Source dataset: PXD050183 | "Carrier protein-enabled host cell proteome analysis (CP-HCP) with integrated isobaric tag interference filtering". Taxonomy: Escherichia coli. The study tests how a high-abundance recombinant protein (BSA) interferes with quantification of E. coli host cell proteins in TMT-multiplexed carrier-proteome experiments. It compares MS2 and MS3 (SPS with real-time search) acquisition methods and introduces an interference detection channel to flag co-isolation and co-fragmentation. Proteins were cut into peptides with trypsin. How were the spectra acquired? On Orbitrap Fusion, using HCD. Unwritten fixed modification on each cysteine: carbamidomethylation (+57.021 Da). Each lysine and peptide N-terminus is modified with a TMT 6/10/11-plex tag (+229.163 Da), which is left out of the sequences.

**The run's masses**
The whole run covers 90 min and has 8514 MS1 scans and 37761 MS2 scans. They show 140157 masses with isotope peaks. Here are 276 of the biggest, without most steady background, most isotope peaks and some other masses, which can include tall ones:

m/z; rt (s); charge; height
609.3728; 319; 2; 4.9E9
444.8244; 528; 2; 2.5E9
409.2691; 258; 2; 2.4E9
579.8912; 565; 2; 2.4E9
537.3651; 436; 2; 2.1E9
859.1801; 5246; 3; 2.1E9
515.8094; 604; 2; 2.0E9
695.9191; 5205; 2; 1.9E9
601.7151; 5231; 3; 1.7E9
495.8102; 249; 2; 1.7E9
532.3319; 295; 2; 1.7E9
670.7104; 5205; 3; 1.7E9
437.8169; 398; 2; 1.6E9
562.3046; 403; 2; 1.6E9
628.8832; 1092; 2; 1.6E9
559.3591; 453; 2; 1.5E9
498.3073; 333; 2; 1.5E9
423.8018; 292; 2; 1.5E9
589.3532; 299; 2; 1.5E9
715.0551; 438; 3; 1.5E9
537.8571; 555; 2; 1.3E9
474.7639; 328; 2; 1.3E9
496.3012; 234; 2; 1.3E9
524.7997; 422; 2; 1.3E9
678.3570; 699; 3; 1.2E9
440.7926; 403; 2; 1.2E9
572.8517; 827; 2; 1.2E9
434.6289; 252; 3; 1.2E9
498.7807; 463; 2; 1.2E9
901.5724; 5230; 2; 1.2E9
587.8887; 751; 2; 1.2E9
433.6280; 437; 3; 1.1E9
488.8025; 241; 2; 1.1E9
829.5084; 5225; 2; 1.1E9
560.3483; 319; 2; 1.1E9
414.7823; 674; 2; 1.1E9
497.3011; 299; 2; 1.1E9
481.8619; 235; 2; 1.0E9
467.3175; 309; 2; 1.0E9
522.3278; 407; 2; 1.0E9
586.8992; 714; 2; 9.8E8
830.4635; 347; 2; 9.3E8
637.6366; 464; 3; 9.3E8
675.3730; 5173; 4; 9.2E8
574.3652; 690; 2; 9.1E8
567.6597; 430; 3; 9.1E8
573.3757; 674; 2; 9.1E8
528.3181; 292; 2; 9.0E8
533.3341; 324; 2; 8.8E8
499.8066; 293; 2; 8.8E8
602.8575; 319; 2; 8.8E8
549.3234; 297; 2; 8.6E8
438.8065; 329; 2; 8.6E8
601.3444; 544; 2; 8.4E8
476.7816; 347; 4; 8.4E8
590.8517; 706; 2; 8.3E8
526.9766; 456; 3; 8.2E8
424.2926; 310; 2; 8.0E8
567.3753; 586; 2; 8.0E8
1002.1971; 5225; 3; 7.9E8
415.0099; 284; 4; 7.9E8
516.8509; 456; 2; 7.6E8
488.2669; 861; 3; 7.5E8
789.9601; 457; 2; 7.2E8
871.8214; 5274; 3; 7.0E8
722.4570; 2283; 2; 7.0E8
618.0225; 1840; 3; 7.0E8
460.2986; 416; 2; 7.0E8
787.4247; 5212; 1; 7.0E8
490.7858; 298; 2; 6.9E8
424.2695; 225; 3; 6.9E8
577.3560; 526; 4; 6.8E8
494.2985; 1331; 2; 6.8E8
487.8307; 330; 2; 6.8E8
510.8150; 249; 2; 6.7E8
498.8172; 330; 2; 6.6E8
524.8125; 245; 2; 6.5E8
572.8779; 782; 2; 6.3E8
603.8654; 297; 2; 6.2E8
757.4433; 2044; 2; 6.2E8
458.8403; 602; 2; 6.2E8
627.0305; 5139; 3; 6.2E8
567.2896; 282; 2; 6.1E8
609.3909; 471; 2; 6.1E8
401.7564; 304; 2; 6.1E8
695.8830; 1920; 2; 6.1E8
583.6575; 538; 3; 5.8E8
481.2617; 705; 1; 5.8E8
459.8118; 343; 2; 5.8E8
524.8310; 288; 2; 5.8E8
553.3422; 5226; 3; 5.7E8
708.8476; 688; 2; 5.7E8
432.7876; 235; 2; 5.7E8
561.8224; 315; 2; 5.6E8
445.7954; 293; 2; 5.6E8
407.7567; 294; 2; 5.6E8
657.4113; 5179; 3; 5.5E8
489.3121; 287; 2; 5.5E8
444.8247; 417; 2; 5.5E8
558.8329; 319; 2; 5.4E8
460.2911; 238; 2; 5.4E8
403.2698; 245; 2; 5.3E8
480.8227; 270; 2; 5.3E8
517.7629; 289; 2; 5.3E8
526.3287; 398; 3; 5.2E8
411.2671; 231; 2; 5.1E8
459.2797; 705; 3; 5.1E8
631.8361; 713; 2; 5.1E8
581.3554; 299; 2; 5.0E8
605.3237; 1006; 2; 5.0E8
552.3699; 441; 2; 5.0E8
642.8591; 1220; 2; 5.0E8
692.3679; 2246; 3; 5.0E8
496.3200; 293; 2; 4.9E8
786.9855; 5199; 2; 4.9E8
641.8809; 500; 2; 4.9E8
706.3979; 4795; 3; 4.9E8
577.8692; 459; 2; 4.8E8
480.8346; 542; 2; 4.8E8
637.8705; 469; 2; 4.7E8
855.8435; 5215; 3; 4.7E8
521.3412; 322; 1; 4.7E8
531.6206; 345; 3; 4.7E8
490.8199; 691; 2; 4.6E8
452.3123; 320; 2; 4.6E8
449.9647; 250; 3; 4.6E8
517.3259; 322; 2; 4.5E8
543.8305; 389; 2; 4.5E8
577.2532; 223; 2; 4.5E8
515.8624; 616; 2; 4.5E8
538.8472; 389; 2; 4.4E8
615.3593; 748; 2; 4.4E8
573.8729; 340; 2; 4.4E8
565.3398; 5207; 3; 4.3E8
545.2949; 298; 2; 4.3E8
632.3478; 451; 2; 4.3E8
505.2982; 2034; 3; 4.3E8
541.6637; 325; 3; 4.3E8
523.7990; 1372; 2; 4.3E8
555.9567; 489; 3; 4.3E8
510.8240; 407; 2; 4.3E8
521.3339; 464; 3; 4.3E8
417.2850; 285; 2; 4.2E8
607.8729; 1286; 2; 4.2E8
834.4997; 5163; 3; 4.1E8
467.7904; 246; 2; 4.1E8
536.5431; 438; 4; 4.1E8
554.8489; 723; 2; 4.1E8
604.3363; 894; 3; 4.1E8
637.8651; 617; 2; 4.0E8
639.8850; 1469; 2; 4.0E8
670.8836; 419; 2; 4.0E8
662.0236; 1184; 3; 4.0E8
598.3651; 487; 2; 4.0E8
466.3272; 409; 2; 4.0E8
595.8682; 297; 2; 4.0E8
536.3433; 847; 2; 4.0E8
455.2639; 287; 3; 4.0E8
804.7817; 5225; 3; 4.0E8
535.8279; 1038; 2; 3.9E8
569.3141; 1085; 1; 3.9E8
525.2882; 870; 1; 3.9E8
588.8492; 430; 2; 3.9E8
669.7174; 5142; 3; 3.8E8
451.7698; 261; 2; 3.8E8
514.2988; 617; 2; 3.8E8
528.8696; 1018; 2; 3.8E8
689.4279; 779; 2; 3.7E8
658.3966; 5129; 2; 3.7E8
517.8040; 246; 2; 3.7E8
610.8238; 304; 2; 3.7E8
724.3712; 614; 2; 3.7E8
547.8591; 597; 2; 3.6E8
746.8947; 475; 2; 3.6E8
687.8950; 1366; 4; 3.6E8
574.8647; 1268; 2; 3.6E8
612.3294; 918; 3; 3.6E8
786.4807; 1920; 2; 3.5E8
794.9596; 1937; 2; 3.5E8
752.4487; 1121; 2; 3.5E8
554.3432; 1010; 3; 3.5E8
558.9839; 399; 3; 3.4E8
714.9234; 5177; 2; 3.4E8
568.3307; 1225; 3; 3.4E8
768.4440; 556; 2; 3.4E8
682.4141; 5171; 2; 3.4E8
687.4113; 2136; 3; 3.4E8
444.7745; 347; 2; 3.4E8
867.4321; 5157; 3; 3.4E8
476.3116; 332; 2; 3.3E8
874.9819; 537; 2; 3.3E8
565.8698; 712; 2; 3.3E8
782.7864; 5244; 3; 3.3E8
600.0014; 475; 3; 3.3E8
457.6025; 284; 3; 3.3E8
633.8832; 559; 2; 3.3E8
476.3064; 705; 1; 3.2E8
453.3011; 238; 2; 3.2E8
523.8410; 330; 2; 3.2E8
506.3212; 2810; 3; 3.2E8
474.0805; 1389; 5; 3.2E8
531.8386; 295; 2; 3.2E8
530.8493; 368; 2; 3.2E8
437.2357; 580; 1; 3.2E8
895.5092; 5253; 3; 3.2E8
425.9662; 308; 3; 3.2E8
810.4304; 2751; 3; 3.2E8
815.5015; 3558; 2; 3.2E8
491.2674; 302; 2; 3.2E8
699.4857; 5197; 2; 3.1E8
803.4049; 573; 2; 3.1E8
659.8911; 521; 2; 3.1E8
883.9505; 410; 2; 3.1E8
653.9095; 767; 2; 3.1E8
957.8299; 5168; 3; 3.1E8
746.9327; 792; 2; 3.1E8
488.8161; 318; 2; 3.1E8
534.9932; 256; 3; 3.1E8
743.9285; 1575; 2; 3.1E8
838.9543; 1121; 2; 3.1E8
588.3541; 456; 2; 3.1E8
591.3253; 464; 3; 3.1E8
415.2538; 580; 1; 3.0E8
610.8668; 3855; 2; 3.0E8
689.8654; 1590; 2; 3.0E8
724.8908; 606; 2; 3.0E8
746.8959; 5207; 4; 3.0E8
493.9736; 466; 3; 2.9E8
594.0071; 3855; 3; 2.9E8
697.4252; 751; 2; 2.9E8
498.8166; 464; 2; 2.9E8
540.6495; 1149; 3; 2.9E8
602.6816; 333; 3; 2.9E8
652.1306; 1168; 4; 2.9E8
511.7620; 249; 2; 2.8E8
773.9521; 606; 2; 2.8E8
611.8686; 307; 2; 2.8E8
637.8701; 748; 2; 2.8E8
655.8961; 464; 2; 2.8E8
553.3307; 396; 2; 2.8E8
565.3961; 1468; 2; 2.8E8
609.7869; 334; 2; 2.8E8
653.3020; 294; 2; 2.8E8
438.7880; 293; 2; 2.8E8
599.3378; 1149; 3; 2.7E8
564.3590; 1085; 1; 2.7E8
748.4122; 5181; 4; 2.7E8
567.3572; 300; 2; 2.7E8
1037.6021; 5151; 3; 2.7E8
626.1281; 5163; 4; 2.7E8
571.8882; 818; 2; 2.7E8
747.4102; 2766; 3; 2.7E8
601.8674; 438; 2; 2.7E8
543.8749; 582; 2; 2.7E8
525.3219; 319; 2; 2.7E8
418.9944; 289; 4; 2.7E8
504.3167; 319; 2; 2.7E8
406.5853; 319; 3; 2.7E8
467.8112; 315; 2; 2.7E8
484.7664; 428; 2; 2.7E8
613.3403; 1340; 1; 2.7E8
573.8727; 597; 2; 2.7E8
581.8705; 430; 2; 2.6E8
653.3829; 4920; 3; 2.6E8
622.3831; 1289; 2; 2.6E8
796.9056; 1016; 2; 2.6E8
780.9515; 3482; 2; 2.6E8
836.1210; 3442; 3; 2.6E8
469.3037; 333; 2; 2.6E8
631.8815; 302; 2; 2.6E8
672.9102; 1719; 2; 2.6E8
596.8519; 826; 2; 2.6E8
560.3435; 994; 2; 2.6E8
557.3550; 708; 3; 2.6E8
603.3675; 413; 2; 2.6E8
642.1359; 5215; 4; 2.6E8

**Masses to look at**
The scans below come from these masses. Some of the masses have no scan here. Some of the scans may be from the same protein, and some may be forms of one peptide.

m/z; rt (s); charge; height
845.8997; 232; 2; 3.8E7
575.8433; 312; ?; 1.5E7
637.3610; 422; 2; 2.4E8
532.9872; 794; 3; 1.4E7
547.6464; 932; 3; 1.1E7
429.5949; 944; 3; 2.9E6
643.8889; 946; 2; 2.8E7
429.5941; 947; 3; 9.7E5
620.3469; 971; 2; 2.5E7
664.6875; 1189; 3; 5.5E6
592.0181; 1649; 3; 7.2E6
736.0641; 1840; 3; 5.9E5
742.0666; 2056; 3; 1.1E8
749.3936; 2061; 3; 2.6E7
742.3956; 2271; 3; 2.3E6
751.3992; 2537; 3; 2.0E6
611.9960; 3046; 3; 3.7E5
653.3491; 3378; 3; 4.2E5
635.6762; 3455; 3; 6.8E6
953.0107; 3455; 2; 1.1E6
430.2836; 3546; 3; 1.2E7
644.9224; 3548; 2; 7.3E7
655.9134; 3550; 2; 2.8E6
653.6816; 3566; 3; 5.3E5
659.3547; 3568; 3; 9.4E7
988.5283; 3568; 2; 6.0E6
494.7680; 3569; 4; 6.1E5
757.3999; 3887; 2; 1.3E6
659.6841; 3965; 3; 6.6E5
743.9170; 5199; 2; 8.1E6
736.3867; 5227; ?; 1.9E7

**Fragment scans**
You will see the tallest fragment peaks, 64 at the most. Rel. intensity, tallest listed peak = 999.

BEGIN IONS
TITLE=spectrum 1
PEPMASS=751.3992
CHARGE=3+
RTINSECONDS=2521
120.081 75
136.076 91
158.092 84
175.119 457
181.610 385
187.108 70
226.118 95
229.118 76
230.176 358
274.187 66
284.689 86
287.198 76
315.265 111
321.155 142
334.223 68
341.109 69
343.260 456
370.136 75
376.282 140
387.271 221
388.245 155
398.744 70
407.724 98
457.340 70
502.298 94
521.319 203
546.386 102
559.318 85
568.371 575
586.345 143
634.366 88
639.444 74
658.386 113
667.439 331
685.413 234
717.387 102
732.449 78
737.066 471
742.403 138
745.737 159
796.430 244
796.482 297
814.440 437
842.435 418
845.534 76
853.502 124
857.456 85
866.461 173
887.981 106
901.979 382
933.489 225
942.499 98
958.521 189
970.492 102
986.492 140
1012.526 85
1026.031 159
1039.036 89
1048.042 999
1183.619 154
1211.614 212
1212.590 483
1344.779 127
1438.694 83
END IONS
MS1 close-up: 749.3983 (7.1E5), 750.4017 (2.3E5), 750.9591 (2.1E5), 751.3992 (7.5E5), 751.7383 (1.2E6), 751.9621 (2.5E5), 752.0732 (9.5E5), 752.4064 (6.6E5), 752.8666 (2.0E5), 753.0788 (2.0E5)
Top candidate: not identified

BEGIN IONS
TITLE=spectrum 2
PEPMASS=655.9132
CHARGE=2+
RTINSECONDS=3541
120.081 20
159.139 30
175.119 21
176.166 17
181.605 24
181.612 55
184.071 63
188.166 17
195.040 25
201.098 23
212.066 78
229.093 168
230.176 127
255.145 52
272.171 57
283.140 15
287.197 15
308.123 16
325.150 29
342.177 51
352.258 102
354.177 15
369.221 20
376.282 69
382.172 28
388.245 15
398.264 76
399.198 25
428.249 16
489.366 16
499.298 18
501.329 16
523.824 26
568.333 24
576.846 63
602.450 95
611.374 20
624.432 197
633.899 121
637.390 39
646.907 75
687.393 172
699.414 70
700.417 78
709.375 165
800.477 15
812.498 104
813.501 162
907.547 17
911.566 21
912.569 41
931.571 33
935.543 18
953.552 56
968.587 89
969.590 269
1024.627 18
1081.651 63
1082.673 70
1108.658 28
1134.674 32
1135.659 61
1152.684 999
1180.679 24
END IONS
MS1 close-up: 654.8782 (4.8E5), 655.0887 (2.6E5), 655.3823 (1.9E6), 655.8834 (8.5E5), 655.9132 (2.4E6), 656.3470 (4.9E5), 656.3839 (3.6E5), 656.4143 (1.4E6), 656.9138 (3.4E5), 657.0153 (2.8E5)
Top candidate: GTLADILK + a sodium ion in place of a proton (+21.982 Da) (site open) (prob. 40%)
Marked peaks: b1 287.197, y1 376.282, b2 388.245, y2 489.366, b3 501.329, y3 602.450, prec-18^2 646.907, b5 709.375, a7 907.547, b7 935.543, y7 1024.627

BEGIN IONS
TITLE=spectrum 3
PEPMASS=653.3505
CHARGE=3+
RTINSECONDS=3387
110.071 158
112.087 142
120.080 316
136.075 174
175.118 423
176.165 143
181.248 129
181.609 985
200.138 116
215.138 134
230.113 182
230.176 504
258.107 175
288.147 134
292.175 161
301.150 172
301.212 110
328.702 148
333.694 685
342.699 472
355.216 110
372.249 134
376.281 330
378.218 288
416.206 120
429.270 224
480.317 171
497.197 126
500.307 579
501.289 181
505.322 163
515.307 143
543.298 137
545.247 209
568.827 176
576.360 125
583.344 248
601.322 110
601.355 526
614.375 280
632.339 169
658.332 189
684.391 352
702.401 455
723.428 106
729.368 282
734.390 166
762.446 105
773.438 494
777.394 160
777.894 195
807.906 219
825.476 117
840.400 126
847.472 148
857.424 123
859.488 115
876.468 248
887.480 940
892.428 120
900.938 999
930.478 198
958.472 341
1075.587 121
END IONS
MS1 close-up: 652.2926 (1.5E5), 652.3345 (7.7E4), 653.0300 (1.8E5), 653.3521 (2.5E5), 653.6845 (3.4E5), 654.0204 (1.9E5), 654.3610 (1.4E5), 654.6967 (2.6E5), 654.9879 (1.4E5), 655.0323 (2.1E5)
Top candidate: no peptide assigned

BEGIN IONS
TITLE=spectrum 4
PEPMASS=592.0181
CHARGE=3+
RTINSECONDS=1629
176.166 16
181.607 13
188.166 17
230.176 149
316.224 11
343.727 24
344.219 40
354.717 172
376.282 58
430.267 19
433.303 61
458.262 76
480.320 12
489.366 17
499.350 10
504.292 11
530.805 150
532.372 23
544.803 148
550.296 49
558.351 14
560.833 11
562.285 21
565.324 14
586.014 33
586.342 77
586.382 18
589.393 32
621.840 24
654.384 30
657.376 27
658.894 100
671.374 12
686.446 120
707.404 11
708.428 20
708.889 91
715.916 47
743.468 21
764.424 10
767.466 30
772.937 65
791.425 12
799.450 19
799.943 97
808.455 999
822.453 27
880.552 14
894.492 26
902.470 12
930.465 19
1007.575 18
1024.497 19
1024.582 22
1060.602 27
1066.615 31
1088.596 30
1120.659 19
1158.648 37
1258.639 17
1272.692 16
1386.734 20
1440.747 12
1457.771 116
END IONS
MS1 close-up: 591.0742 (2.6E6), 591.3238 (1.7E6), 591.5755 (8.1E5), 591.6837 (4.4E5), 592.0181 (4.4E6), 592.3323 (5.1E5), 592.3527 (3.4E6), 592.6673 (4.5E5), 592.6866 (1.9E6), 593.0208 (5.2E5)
Top candidate: NNPVLIGEPGVGK + a sodium ion in place of a proton (+21.982 Da) (site open) (prob. 90%)
Marked peaks: a1 316.224, y5^2 343.727, b1 344.219, y1 376.282, a2 430.267, y2 433.303, b2 458.262, internal-PVLIG 480.320, y8^2 504.292, y3 532.372, y9^2 560.833, prec-18^3 586.014, prec-17^3 586.342, y4 589.393, b4 654.384, y11^2 658.894, y5 686.446, y12-17^2 707.404, y12^2 715.916, b5 767.466, b6 880.552, y7 894.492, y8 1007.575, a8 1060.602, b8 1088.596, y9 1120.659

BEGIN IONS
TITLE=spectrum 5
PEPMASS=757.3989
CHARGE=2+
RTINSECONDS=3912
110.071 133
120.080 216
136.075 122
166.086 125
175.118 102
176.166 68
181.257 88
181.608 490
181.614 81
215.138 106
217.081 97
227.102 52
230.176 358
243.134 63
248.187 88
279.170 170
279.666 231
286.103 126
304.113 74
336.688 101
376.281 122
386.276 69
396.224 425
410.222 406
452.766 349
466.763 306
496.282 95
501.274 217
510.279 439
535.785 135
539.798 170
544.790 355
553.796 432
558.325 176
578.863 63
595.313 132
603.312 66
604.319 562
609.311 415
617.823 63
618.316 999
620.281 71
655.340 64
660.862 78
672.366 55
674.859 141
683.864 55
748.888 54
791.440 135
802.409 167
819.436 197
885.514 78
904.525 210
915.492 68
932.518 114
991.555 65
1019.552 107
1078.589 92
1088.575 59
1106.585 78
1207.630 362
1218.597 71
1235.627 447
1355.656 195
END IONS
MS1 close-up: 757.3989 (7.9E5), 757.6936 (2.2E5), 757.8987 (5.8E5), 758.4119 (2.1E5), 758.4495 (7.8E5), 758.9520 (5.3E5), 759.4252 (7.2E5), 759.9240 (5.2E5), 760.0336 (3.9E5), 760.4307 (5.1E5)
Top candidate: RGDNFISSELF (prob. 99%)
Marked peaks: imm. F 120.080, y1 166.086, internal-EL-28 215.138, internal-SE 217.081, internal-EL 243.134, y2 279.170, internal-SSE-18 286.103, internal-SSE 304.113, b1 386.276, b5^2 410.222, b6^2 466.763, b7-18^2 501.274, b7^2 510.279, b8-18^2 544.790, b8^2 553.796, b3 558.325, b9-18^2 609.311, b9^2 618.316, b4-17 655.340, b4 672.366, b10^2 674.859, prec-17^2 748.888, a5 791.440, b5-17 802.409, b5 819.436, a6 904.525, b6-17 915.492, b6 932.518, a7 991.555, b7 1019.552, a8 1078.589, b8-18 1088.575, b8 1106.585, a9 1207.630, b9-17 1218.597, b9 1235.627

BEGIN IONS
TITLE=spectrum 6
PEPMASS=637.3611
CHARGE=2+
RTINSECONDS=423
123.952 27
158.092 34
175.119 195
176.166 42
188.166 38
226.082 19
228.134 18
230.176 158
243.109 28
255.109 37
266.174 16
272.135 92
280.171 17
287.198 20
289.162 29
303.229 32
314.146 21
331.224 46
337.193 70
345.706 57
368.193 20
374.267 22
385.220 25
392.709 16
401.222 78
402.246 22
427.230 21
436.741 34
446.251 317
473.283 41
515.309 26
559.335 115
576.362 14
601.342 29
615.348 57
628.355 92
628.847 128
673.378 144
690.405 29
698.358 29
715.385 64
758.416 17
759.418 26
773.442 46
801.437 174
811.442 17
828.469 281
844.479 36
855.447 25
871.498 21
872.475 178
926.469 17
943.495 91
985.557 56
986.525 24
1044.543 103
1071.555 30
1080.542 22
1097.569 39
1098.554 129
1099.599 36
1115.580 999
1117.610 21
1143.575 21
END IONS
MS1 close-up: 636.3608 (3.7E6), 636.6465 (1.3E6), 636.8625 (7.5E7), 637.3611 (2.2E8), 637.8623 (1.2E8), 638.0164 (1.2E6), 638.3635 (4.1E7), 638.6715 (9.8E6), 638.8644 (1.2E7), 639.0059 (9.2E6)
Top candidate: TDINQALNR (prob. 99%)
Marked peaks: y1-17 158.092, y1 175.119, internal-IN 228.134, internal-NQ 243.109, y2-17 272.135, y2 289.162, internal-NQA 314.146, b1 331.224, y3-17 385.220, y3 402.246, internal-INQA 427.230, b2 446.251, y4 473.283, b3 559.335, y5 601.342, prec-18^2 628.355, prec-17^2 628.847, b4 673.378, y6-17 698.358, y6 715.385, a5 773.442, b5 801.437, y7-17 811.442, y7 828.469, a6 844.479, b6-17 855.447, b6 872.475, y8-17 926.469, y8 943.495, b7 985.557, b8 1099.599

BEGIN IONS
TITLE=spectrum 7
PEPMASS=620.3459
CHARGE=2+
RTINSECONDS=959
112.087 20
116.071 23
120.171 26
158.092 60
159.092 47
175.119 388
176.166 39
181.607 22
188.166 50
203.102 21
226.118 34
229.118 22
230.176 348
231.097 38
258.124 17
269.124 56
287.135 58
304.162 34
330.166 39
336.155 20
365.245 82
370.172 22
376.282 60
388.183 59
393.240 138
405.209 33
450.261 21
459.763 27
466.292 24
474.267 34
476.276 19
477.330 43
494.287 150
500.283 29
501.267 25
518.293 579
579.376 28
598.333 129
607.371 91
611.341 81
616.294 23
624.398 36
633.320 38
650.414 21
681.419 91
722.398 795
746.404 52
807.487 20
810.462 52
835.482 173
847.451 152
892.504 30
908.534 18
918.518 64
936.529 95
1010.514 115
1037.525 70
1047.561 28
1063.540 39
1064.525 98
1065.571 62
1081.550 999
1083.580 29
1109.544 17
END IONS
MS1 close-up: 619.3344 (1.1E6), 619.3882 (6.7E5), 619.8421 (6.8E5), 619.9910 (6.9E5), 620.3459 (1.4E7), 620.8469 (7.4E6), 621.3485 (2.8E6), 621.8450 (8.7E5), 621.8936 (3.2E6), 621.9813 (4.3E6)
Top candidate: YTIDLTER (prob. 99%)
Marked peaks: imm. R-17 112.087, y1-17 158.092, y1 175.119, internal-TE-28 203.102, internal-ID 229.118, internal-TE 231.097, y2-17 287.135, y2 304.162, internal-TID 330.166, a1 365.245, y3-17 388.183, b1 393.240, y3 405.209, a2 466.292, b2-18 476.276, b2 494.287, y4-18 500.283, y4-17 501.267, y4 518.293, a3 579.376, b3 607.371, prec-18^2 611.341, y5-17 616.294, y5 633.320, b4 722.398, y6 746.404, a5 807.487, b5 835.482, y7 847.451, a6 908.534, b6-18 918.518, b6 936.529, b7-18 1047.561, b7 1065.571

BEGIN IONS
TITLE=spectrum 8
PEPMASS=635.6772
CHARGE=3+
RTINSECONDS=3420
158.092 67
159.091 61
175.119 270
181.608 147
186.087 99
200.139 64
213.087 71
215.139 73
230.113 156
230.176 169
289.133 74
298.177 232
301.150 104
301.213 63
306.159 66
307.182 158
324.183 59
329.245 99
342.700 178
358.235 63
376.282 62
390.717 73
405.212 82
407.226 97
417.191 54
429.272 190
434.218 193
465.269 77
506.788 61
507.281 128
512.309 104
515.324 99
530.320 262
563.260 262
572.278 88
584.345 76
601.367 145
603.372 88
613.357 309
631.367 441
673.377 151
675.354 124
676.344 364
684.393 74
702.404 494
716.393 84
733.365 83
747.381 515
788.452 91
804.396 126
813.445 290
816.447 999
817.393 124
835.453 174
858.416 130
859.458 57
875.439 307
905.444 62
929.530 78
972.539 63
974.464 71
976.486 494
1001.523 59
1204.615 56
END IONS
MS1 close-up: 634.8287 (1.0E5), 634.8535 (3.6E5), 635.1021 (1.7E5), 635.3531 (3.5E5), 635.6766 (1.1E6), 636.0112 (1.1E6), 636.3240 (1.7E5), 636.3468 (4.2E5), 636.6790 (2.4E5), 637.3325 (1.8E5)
Top candidate: AGATTANITQAIEQMR (prob. 99%)
Marked peaks: y1-17 158.092, y1 175.119, internal-AN 186.087, internal-IT 215.139, internal-TQ 230.113, y2-17 289.133, internal-TQA 301.150, b1 301.213, y2 306.159, b2 358.235, y3-17 417.191, b3 429.272, y3 434.218, b4-18 512.309, b4 530.320, y4 563.260, b5-18 613.357, b5 631.367, y5 676.344, b6-18 684.393, b6 702.404, y6 747.381, a7 788.452, b7 816.447, y7-17 858.416, y7 875.439, b8 929.530, y8 976.486

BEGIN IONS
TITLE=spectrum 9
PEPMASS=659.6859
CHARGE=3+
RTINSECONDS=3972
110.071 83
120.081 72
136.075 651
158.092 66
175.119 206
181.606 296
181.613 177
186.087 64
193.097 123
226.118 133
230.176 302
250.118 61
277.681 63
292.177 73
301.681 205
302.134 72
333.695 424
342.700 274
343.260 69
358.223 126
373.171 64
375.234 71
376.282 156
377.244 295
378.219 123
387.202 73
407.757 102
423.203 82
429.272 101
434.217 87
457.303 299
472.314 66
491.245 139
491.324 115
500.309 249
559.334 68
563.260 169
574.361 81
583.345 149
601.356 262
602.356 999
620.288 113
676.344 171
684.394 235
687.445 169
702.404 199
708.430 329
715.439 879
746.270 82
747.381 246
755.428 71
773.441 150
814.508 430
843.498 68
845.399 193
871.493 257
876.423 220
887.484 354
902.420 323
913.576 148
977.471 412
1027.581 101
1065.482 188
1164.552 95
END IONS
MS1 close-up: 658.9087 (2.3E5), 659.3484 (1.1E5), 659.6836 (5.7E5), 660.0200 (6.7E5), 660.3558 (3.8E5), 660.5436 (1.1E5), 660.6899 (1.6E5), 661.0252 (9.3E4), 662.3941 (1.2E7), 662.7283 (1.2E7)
Compared with scan 8, this peptide measures about 72.03 Da heavier. Recurring here: scan 8's y1, y3, y4, y5 and y6.
Top candidate: AAGATTANITQ(deam)AIEQMR (prob. 99%)
Marked peaks: y1-17 158.092, y1 175.119, internal-TQ(deam)A 302.134, y3 434.217, y4 563.260, b5-18 583.345, b5 601.356, y5 676.344, b6-18 684.394, b6 702.404, y6 747.381, b7-18 755.428, b7 773.441, y7 876.423, b8 887.484, y8 977.471

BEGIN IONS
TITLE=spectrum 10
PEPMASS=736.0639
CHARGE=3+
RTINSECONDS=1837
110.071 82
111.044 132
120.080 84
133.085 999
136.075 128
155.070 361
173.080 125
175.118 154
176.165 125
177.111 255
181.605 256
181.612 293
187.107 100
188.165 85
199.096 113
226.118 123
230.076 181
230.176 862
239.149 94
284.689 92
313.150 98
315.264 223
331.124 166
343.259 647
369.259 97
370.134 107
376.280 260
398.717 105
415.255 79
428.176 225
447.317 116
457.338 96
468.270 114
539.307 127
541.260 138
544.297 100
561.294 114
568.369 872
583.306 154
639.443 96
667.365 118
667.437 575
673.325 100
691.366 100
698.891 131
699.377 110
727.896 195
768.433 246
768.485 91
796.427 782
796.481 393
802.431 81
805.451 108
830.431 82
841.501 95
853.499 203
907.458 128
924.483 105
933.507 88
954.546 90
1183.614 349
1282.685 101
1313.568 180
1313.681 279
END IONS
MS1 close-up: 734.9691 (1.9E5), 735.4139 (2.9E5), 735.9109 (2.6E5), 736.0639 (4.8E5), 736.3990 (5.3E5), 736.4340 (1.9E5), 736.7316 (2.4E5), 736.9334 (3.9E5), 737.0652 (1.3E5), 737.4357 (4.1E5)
Top candidate: LPQVEGTGGDVQPSQD(-h2o)LVR (prob. 30%); or LPQVEGTGGDVQPS(-h2o)QDLVR (prob. 25%)
Too few site-determining ions to place the modification firmly.
Marked peaks under the best match: y1 175.118, internal-GGD 230.076, internal-QPS 313.150, a1 315.264, internal-TGGD 331.124, b1 343.259, y3-18 369.259, y7^2 398.717, y10-17^2 561.294, b3 568.369, a4 639.443, b4 667.437, y6 699.377, a5 768.485, y7 796.427, b5 796.481, b6 853.499, y8-17 907.458, y8 924.483, b7 954.546, b10 1183.614, b11 1282.685

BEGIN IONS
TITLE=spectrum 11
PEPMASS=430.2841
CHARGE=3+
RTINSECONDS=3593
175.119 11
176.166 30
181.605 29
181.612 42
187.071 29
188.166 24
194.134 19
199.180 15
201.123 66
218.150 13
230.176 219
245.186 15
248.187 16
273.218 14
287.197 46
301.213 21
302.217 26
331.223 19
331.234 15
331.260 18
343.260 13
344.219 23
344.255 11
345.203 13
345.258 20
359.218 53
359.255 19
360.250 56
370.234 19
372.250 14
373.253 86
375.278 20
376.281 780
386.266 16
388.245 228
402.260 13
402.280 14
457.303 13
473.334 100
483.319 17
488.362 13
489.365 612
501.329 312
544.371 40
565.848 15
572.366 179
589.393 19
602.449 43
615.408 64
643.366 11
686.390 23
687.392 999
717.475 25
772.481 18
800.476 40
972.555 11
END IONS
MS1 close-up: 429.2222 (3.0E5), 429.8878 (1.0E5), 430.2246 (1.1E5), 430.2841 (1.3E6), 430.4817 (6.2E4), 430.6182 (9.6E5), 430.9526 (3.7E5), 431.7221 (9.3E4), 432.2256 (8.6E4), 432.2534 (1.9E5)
Top candidate: GTLADILK (prob. 98%)
Marked peaks: y2^2 245.186, b1 287.197, y1-17 359.255, a2 360.250, b2-18 370.234, y1 376.281, b2 388.245, a3 473.334, b3-18 483.319, y2 489.365, b3 501.329, a4 544.371, b4 572.366, y3 602.449, b5 687.392, y4 717.475, a6 772.481, b6 800.476

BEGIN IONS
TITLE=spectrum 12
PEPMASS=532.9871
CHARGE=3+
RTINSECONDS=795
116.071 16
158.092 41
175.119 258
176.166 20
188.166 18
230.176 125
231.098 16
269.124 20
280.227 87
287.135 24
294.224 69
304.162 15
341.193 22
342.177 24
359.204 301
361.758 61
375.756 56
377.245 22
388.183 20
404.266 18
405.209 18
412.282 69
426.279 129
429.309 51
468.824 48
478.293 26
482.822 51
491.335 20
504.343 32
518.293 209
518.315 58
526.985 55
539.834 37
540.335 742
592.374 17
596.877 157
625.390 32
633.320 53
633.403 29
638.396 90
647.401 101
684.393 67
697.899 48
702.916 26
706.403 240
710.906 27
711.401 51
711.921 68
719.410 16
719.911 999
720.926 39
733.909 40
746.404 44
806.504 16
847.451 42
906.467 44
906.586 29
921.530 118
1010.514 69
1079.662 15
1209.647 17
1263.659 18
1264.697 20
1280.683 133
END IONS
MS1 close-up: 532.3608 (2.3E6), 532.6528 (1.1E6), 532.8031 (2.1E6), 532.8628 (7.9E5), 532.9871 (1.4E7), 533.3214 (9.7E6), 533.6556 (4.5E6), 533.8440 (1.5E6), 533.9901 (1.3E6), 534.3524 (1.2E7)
Against scan 7, this peptide measures about 357.26 Da heavier. Shared peaks include that scan's y1, y2, y3, y4, y5, y6 and y7. Shifted by that mass: that scan's b4 to 1079.662 (b5 here).
Top candidate: KYTIDLTER (prob. 99%)
Marked peaks: y1-17 158.092, y1 175.119, internal-TE 231.098, y2-17 287.135, y2 304.162, b2^2 375.756, y3-17 388.183, y3 405.209, b3^2 426.279, b4^2 482.822, y4 518.293, prec-18^3 526.985, b5^2 540.335, b6^2 596.877, y5 633.320, b7-18^2 638.396, b7^2 647.401, b8-18^2 702.916, b8^2 711.921, y6 746.404, y7 847.451, y8 1010.514, b5 1079.662

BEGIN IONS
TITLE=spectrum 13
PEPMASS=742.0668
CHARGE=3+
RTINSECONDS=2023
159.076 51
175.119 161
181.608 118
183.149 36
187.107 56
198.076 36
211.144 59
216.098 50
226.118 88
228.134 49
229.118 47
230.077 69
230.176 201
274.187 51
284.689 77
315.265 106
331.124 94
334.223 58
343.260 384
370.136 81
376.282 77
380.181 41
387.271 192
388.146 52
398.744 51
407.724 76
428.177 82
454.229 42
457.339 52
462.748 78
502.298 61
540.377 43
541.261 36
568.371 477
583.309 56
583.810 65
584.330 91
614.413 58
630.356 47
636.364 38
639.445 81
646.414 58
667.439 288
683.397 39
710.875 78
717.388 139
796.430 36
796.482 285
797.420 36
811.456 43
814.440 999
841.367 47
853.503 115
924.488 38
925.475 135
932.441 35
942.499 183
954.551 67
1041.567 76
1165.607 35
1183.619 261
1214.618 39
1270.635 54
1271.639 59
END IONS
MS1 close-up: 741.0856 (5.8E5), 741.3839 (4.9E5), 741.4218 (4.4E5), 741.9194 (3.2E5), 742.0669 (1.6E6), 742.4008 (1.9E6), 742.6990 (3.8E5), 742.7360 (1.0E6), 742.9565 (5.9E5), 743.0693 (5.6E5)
Top candidate: LPQVEGTGGDVQPSQDLVR (prob. 99%)
Marked peaks: internal-GT 159.076, y1 175.119, internal-SQ 216.098, internal-PQ 226.118, internal-QV 228.134, internal-VE 229.118, internal-GGD 230.077, y2 274.187, internal-SQD 331.124, y3 387.271, y7^2 407.724, internal-PSQD 428.177, internal-PQVE 454.229, y8-18^2 462.748, y4 502.298, internal-PSQDL 541.261, y5 630.356, b4 667.439, y6 717.388, y7-18 796.430, b5 796.482, y7-17 797.420, y7 814.440, b6 853.503, y8-18 924.488, y8-17 925.475, y8 942.499, b7 954.551, y9 1041.567, b10-18 1165.607, b10 1183.619, y12 1270.635, y12 isotope 1271.639

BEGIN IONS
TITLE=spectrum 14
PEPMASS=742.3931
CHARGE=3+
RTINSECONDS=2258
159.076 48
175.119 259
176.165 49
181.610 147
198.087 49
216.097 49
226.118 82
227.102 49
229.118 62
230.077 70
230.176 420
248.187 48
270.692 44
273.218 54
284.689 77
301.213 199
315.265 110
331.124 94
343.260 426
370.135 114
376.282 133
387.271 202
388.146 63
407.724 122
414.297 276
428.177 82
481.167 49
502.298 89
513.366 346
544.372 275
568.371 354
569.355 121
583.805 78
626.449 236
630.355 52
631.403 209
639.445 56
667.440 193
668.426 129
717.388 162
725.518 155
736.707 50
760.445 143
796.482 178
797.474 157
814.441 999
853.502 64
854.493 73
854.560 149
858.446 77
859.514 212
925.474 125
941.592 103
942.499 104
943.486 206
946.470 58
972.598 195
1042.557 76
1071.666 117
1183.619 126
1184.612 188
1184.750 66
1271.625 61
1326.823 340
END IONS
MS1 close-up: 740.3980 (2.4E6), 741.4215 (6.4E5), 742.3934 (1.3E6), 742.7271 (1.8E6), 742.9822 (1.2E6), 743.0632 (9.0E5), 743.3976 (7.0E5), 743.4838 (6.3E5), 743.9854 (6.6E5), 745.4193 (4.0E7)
Relative to scan 13, the neutral mass is about 0.98 Da heavier. The peaks in common include scan 13's b10, y1, y3, y4, y5, y6, y7 and y7^2. Shifted by that mass: that scan's y8 to 943.486, y9 to 1042.557, y12 to 1271.625.
Top candidate: LPQVEGTGGDVQ(deam)PSQDLVR (prob. 95%)
Marked peaks: y1 175.119, internal-GTG-18 198.087, internal-GTG 216.097, internal-GGD 230.077, a1 315.265, internal-SQD 331.124, b1 343.260, y3 387.271, y7^2 407.724, internal-PSQD 428.177, y4 502.298, b3 568.371, y5 630.355, a4 639.445, b4 667.440, y6 717.388, prec-17^3 736.707, b5 796.482, y7 814.441, b6 853.502, y8-18 925.474, y8 943.486, y9 1042.557, b10 1183.619, y12 1271.625

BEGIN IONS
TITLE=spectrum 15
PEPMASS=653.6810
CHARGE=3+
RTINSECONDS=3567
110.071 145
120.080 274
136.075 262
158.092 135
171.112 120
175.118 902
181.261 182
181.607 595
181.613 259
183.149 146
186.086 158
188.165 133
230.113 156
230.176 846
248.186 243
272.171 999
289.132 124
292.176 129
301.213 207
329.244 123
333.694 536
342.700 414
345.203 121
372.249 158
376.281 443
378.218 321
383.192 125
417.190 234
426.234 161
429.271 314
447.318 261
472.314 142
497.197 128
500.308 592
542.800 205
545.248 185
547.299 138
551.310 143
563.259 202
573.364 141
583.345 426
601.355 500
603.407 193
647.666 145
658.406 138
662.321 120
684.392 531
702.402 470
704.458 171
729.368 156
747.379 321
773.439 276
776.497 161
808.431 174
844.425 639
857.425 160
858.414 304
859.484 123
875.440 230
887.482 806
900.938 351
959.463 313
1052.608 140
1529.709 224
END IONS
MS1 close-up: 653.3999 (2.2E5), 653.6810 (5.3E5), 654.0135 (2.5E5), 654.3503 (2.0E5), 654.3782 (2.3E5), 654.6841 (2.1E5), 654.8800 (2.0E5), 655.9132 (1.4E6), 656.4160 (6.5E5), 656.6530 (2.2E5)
Compared with scan 9, this peptide measures about 18.01 Da lighter. Recurring here: that scan's b5, b6, b7, b8, y1, y4 and y6. Shifted by that mass: scan 9's y7 to 858.414, y8 to 959.463.
Top candidate: AAGATTANITQ(-nh3)AIEQMR (prob. 55%)
Marked peaks: y1-17 158.092, y1 175.118, internal-AN 186.086, internal-GAT 230.113, y2-17 289.132, b1 301.213, b2 372.249, y3-17 417.190, b3 429.271, a4 472.314, b4 500.308, y4-18 545.248, y4 563.259, b5-18 583.345, b5 601.355, prec-18^3 647.666, b6-18 684.392, b6 702.402, y6-18 729.368, y6 747.379, b7 773.439, y7 858.414, a8 859.484, b8 887.482, y8 959.463

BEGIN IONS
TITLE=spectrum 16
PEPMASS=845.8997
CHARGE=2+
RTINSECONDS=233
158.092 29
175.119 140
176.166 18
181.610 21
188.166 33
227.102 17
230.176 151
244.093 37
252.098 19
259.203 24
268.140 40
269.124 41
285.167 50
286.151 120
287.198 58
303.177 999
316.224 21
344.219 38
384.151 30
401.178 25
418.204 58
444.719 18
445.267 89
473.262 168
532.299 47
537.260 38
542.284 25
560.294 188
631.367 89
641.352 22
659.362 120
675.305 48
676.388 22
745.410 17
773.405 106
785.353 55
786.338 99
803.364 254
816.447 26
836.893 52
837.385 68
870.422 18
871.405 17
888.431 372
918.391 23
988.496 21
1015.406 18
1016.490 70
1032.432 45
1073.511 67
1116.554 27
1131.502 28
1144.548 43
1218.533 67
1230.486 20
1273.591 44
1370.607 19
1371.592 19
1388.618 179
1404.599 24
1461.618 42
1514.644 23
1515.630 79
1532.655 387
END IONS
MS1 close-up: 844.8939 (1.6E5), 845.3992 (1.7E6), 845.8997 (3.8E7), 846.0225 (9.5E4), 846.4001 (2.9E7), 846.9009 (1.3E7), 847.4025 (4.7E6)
Top candidate: GGESVNDQGAEDQR (prob. 99%)
Marked peaks: y1-17 158.092, y1 175.119, internal-DQ 244.093, y2-18 285.167, y2-17 286.151, y2 303.177, a2 316.224, b2 344.219, y3-17 401.178, y3 418.204, a3 445.267, b3 473.262, a4 532.299, b4-18 542.284, b4 560.294, a5 631.367, b5-18 641.352, b5 659.362, y6 675.305, a6 745.410, b6 773.405, y7-18 785.353, y7-17 786.338, y7 803.364, prec-18^2 836.893, prec-17^2 837.385, b7-18 870.422, b7-17 871.405, b7 888.431, y8 918.391, a8 988.496, y9-17 1015.406, b8 1016.490, y9 1032.432, b9 1073.511, a10 1116.554, y10 1131.502, b10 1144.548, y11 1218.533, b11 1273.591, b12-18 1370.607, b12-17 1371.592, b12 1388.618, y13 1404.599

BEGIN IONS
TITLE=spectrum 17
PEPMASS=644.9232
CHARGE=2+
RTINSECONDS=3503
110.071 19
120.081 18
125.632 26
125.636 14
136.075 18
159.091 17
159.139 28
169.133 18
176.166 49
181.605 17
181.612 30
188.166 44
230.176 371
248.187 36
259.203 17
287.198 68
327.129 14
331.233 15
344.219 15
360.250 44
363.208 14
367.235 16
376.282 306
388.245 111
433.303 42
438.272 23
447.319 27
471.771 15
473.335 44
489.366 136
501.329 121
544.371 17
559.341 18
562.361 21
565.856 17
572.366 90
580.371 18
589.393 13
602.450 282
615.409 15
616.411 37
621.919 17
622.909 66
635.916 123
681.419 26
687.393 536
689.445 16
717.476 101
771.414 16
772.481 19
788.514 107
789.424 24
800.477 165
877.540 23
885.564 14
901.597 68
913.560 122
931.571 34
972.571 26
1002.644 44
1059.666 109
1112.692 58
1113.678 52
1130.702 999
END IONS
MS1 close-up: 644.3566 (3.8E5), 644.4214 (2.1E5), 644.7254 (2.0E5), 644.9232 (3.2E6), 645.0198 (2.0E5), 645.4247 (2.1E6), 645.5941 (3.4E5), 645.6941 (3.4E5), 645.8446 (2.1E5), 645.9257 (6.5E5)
Same neutral mass as scan 11, in a different charge state, but 2 min earlier. The peaks in common include that scan's b3, b4, b5, b6, y1, y2, y3 and y4.
Top candidate: GTLADILK (prob. 99%)
Marked peaks: a1 259.203, b1 287.198, a2 360.250, y1 376.282, b2 388.245, a3 473.335, y2 489.366, b3 501.329, a4 544.371, b4 572.366, y3 602.450, prec-18^2 635.916, b5 687.393, y4 717.476, a6 772.481, y5 788.514, b6 800.477, a7 885.564, y6 901.597, b7 913.560, y7 1002.644

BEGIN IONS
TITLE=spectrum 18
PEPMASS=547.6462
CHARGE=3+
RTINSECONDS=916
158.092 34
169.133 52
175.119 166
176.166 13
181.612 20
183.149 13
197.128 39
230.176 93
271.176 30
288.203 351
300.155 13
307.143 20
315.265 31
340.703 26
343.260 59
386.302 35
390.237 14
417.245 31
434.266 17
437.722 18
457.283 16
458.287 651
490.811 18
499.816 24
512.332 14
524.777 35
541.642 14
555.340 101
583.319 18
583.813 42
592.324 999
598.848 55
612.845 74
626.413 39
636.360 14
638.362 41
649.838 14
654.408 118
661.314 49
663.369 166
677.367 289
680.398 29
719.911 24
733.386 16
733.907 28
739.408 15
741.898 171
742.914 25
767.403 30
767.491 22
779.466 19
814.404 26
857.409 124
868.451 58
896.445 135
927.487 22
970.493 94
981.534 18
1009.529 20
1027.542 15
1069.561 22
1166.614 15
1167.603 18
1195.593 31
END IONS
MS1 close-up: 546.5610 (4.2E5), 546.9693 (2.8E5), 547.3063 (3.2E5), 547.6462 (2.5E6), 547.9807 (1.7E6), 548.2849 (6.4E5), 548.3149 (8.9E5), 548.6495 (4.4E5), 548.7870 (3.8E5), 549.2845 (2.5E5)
Top candidate: LDPVIGRDEEIR (prob. 99%)
Marked peaks: y1-17 158.092, internal-PV-28 169.133, y1 175.119, internal-PV 197.128, y2-17 271.176, y2 288.203, a1 315.265, b1 343.260, y3 417.245, y7^2 437.722, b2 458.287, b7^2 490.811, prec-18^3 541.642, b3 555.340, y10-18^2 583.319, y10-17^2 583.813, y10^2 592.324, b9^2 612.845, a4 626.413, internal-PVIGRD 638.362, y11^2 649.838, b4 654.408, y5 661.314, b10^2 677.367, b11^2 733.907, b5 767.491, y7-17 857.409, y8-17 970.493, y9-17 1069.561, y10-17 1166.614

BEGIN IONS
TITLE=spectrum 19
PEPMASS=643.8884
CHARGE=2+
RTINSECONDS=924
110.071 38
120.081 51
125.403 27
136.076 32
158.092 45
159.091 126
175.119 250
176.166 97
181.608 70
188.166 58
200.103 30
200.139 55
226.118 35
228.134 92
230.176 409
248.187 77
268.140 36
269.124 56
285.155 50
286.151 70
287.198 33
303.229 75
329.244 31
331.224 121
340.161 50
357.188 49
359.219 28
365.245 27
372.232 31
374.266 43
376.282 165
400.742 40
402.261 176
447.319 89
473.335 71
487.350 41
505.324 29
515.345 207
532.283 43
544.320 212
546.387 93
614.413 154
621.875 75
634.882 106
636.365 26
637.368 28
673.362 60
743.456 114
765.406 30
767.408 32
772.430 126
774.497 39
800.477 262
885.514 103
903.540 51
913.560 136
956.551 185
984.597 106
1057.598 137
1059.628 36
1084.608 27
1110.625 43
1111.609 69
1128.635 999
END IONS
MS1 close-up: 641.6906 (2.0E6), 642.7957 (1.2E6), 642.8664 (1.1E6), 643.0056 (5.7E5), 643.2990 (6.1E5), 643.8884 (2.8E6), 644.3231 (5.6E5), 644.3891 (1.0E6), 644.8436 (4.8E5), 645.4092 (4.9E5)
Top candidate: TAIVEGLAQR (prob. 99%)
Marked peaks: y1-17 158.092, y1 175.119, internal-AQ 200.103, y2-17 286.151, a1 303.229, b1 331.224, y3-17 357.188, a2 374.266, b2 402.261, a3 487.350, b3 515.345, y5 544.320, b4 614.413, prec-18^2 634.882, y6 673.362, b5 743.456, y7 772.430, b6 800.477, y8 885.514, b7 913.560, y9 956.551, b8 984.597

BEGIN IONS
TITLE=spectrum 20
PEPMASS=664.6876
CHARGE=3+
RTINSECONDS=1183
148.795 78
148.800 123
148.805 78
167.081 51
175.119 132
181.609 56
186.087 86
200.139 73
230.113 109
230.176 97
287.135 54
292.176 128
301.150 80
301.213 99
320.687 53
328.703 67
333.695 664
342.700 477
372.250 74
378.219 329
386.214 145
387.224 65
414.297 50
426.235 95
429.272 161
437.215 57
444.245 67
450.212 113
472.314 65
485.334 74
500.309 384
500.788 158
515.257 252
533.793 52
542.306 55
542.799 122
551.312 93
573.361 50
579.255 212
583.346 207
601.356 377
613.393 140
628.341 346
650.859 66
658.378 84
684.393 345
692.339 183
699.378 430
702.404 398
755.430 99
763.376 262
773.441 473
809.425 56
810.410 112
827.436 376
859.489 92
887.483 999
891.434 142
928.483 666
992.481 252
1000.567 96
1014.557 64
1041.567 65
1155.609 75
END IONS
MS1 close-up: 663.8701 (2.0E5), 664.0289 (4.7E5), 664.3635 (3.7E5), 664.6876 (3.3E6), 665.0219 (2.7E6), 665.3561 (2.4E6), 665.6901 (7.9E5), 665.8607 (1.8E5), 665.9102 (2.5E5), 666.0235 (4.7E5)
Relative to scan 9, this peptide measures about 15.01 Da heavier. Recurring here: that scan's b5, b6, b7, b8 and y1. Moved by the same mass: that scan's y7 to 891.434, y8 to 992.481.
Top candidate: AAGATTANITQAIEQM(ox)R (prob. 99%)
Marked peaks: y1 175.119, internal-AN 186.087, internal-TQ 230.113, internal-TAN 287.135, internal-TQA 301.150, b1 301.213, b2 372.250, y3-64 386.214, b3 429.272, y7-18^2 437.215, y3 450.212, a4 472.314, b4 500.309, y4-64 515.257, a5 573.361, y4 579.255, b5-18 583.346, b5 601.356, y5-64 628.341, b6-18 684.393, y5 692.339, y6-64 699.378, b6 702.404, b7-18 755.430, y6 763.376, b7 773.441, y7-64 827.436, a8 859.489, b8 887.483, y7 891.434, y8-64 928.483, y8 992.481, b9 1000.567, y9-64 1041.567

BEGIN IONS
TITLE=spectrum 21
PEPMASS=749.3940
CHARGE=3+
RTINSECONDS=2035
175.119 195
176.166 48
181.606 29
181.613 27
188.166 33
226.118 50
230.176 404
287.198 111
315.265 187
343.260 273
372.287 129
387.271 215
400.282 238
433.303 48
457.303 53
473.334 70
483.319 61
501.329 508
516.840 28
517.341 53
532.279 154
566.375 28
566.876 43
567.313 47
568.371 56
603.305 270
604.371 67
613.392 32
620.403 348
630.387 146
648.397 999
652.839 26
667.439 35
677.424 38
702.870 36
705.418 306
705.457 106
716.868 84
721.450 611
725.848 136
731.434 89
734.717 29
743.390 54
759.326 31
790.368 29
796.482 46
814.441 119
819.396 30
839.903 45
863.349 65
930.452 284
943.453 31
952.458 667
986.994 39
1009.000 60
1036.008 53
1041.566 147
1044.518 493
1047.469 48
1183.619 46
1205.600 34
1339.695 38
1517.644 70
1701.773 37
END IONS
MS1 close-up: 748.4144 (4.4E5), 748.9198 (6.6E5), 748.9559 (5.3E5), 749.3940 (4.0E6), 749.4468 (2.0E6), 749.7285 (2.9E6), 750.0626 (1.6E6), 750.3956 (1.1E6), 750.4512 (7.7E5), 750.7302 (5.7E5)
Top candidate: LPQVEGTGGDVQPSQDLVR with a sodium ion in place of a proton (+21.982 Da) (unlocalised) (prob. 40%)
Marked peaks: y1 175.119, y3 387.271, b4 667.439, y14^2 725.848, prec-18^3 743.390, y15^2 790.368, b5 796.482, y7 814.441, y16^2 839.903, y18-18^2 943.453, y18^2 952.458, y9 1041.566, b10 1205.600

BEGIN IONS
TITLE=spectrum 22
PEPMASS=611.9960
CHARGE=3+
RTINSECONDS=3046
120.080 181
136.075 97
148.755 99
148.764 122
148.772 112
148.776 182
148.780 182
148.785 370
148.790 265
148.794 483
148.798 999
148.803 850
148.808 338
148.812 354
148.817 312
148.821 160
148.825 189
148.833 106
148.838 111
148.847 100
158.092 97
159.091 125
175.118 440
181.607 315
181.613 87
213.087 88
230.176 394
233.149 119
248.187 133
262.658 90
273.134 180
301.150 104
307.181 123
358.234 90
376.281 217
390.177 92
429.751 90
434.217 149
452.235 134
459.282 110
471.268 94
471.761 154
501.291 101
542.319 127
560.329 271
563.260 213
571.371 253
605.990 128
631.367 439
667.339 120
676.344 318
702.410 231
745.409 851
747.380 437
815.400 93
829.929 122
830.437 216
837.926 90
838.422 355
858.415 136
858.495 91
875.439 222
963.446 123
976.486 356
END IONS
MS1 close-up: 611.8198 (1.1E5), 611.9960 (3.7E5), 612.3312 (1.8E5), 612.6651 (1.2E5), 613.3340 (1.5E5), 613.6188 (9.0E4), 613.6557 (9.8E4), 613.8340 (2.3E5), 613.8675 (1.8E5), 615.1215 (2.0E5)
Against scan 8, this peptide measures about 71.04 Da lighter. Shared peaks include that scan's y1, y3, y4, y5, y6, y7 and y8. Moved by the same mass: that scan's b4 to 459.282 (b3 here), b5 to 560.329 (b4 here), b6 to 631.367 (b5 here), b7 to 745.409 (b6 here), b8 to 858.495 (b7 here).
Top candidate: GATTANITQAIEQMR (prob. 99%)
Marked peaks: y1-17 158.092, y1 175.118, internal-TQA 301.150, y3 434.217, b3 459.282, b4-18 542.319, b4 560.329, y4 563.260, prec-18^3 605.990, b5 631.367, y5 676.344, b6 745.409, y6 747.380, y7-17 858.415, b7 858.495, y7 875.439, y8 976.486

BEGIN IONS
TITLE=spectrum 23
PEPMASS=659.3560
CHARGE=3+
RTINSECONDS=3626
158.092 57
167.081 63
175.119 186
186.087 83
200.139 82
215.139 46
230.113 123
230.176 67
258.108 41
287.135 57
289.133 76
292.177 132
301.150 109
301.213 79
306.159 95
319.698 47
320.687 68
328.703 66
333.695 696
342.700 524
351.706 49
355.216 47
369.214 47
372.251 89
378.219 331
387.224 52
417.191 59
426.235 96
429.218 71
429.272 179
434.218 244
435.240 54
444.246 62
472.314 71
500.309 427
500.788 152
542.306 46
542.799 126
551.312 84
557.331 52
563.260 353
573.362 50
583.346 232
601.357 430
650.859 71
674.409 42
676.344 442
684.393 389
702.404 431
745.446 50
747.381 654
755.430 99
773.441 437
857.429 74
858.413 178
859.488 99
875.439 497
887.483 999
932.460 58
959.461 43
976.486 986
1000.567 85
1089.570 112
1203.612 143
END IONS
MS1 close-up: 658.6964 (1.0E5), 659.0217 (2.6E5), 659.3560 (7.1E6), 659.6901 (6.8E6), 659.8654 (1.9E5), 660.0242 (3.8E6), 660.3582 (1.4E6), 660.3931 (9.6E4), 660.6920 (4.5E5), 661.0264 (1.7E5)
Relative to scan 9, this peptide measures about 0.99 Da lighter. Recurring here: scan 9's b6, b7, b8, y1, y3, y4, y5 and y6. Shifted by that mass: that scan's y7 to 875.439, y8 to 976.486.
Top candidate: AAGATTANITQAIEQMR (prob. 99%)
Marked peaks: y1-17 158.092, y1 175.119, internal-AN 186.087, internal-IT 215.139, internal-TQ 230.113, internal-EQ 258.108, internal-TAN 287.135, y2-17 289.133, internal-TQA 301.150, y2 306.159, y3-17 417.191, y7-18^2 429.218, y3 434.218, y4 563.260, b5-18 583.346, b5 601.357, y5 676.344, b6-18 684.393, b6 702.404, y6 747.381, b7-18 755.430, b7 773.441, y7-18 857.429, y7-17 858.413, a8 859.488, y7 875.439, b8 887.483, y8-17 959.461, y8 976.486, b9 1000.567, y9 1089.570, y10 1203.612

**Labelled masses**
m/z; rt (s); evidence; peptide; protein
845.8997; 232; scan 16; GGESVNDQGAEDQR; clpB
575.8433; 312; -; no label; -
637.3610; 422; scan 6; TDINQALNR; clpB
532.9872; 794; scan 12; KYTIDLTER; clpB
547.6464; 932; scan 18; LDPVIGRDEEIR; clpB
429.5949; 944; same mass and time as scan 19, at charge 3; TAIVEGLAQR; clpB
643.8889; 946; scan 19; TAIVEGLAQR; clpB
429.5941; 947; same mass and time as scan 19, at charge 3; TAIVEGLAQR; clpB
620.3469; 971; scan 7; YTIDLTER; clpB
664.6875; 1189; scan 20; AAGATTANITQAIEQM(ox)R; clpB
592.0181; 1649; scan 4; NNPVLIGEPGVGK and a sodium ion in place of a proton (+21.982 Da), position not fixed by the fragments; clpB
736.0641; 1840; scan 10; LPQVEGTGGDVQPSQD(-h2o)LVR (only a guess); clpB, if the peptide is right
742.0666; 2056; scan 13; LPQVEGTGGDVQPSQDLVR; clpB
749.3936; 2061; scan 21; LPQVEGTGGDVQPSQDLVR + a sodium ion in place of a proton (+21.982 Da) (site open) (only a guess); clpB, if the peptide is right
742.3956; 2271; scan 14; LPQVEGTGGDVQ(deam)PSQDLVR; clpB
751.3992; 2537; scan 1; no label; -
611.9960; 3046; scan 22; GATTANITQAIEQMR; clpB
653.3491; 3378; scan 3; no label; -
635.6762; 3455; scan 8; AGATTANITQAIEQMR; clpB
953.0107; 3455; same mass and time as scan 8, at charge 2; AGATTANITQAIEQMR; clpB
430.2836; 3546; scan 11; GTLADILK; clpB
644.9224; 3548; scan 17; GTLADILK; clpB
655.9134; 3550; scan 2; GTLADILK, carrying a sodium ion in place of a proton (+21.982 Da) at an undetermined site (only a guess); clpB, if the peptide is right
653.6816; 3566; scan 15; AAGATTANITQ(-nh3)AIEQMR (uncertain); clpB, if the peptide is right
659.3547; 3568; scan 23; AAGATTANITQAIEQMR; clpB
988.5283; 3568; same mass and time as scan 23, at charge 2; AAGATTANITQAIEQMR; clpB
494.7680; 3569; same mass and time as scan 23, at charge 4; AAGATTANITQAIEQMR; clpB
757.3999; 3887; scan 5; RGDNFISSELF; clpB
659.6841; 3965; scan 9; AAGATTANITQ(deam)AIEQMR; clpB
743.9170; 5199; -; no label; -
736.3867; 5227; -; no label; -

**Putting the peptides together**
- Scans 4, 5, 6, 7, 8, 9, 11, 12, 13, 14, 16, 17, 18, 19, 20, 22 and 23: 13 peptides of Chaperone protein ClpB (clpB, P63285). These scans cover residues 62-89, 101-111, 120-158, 163-171, 177-188 and 200-222 of its 857 residues. Scans 2, 10, 15 and 21 may belong here too.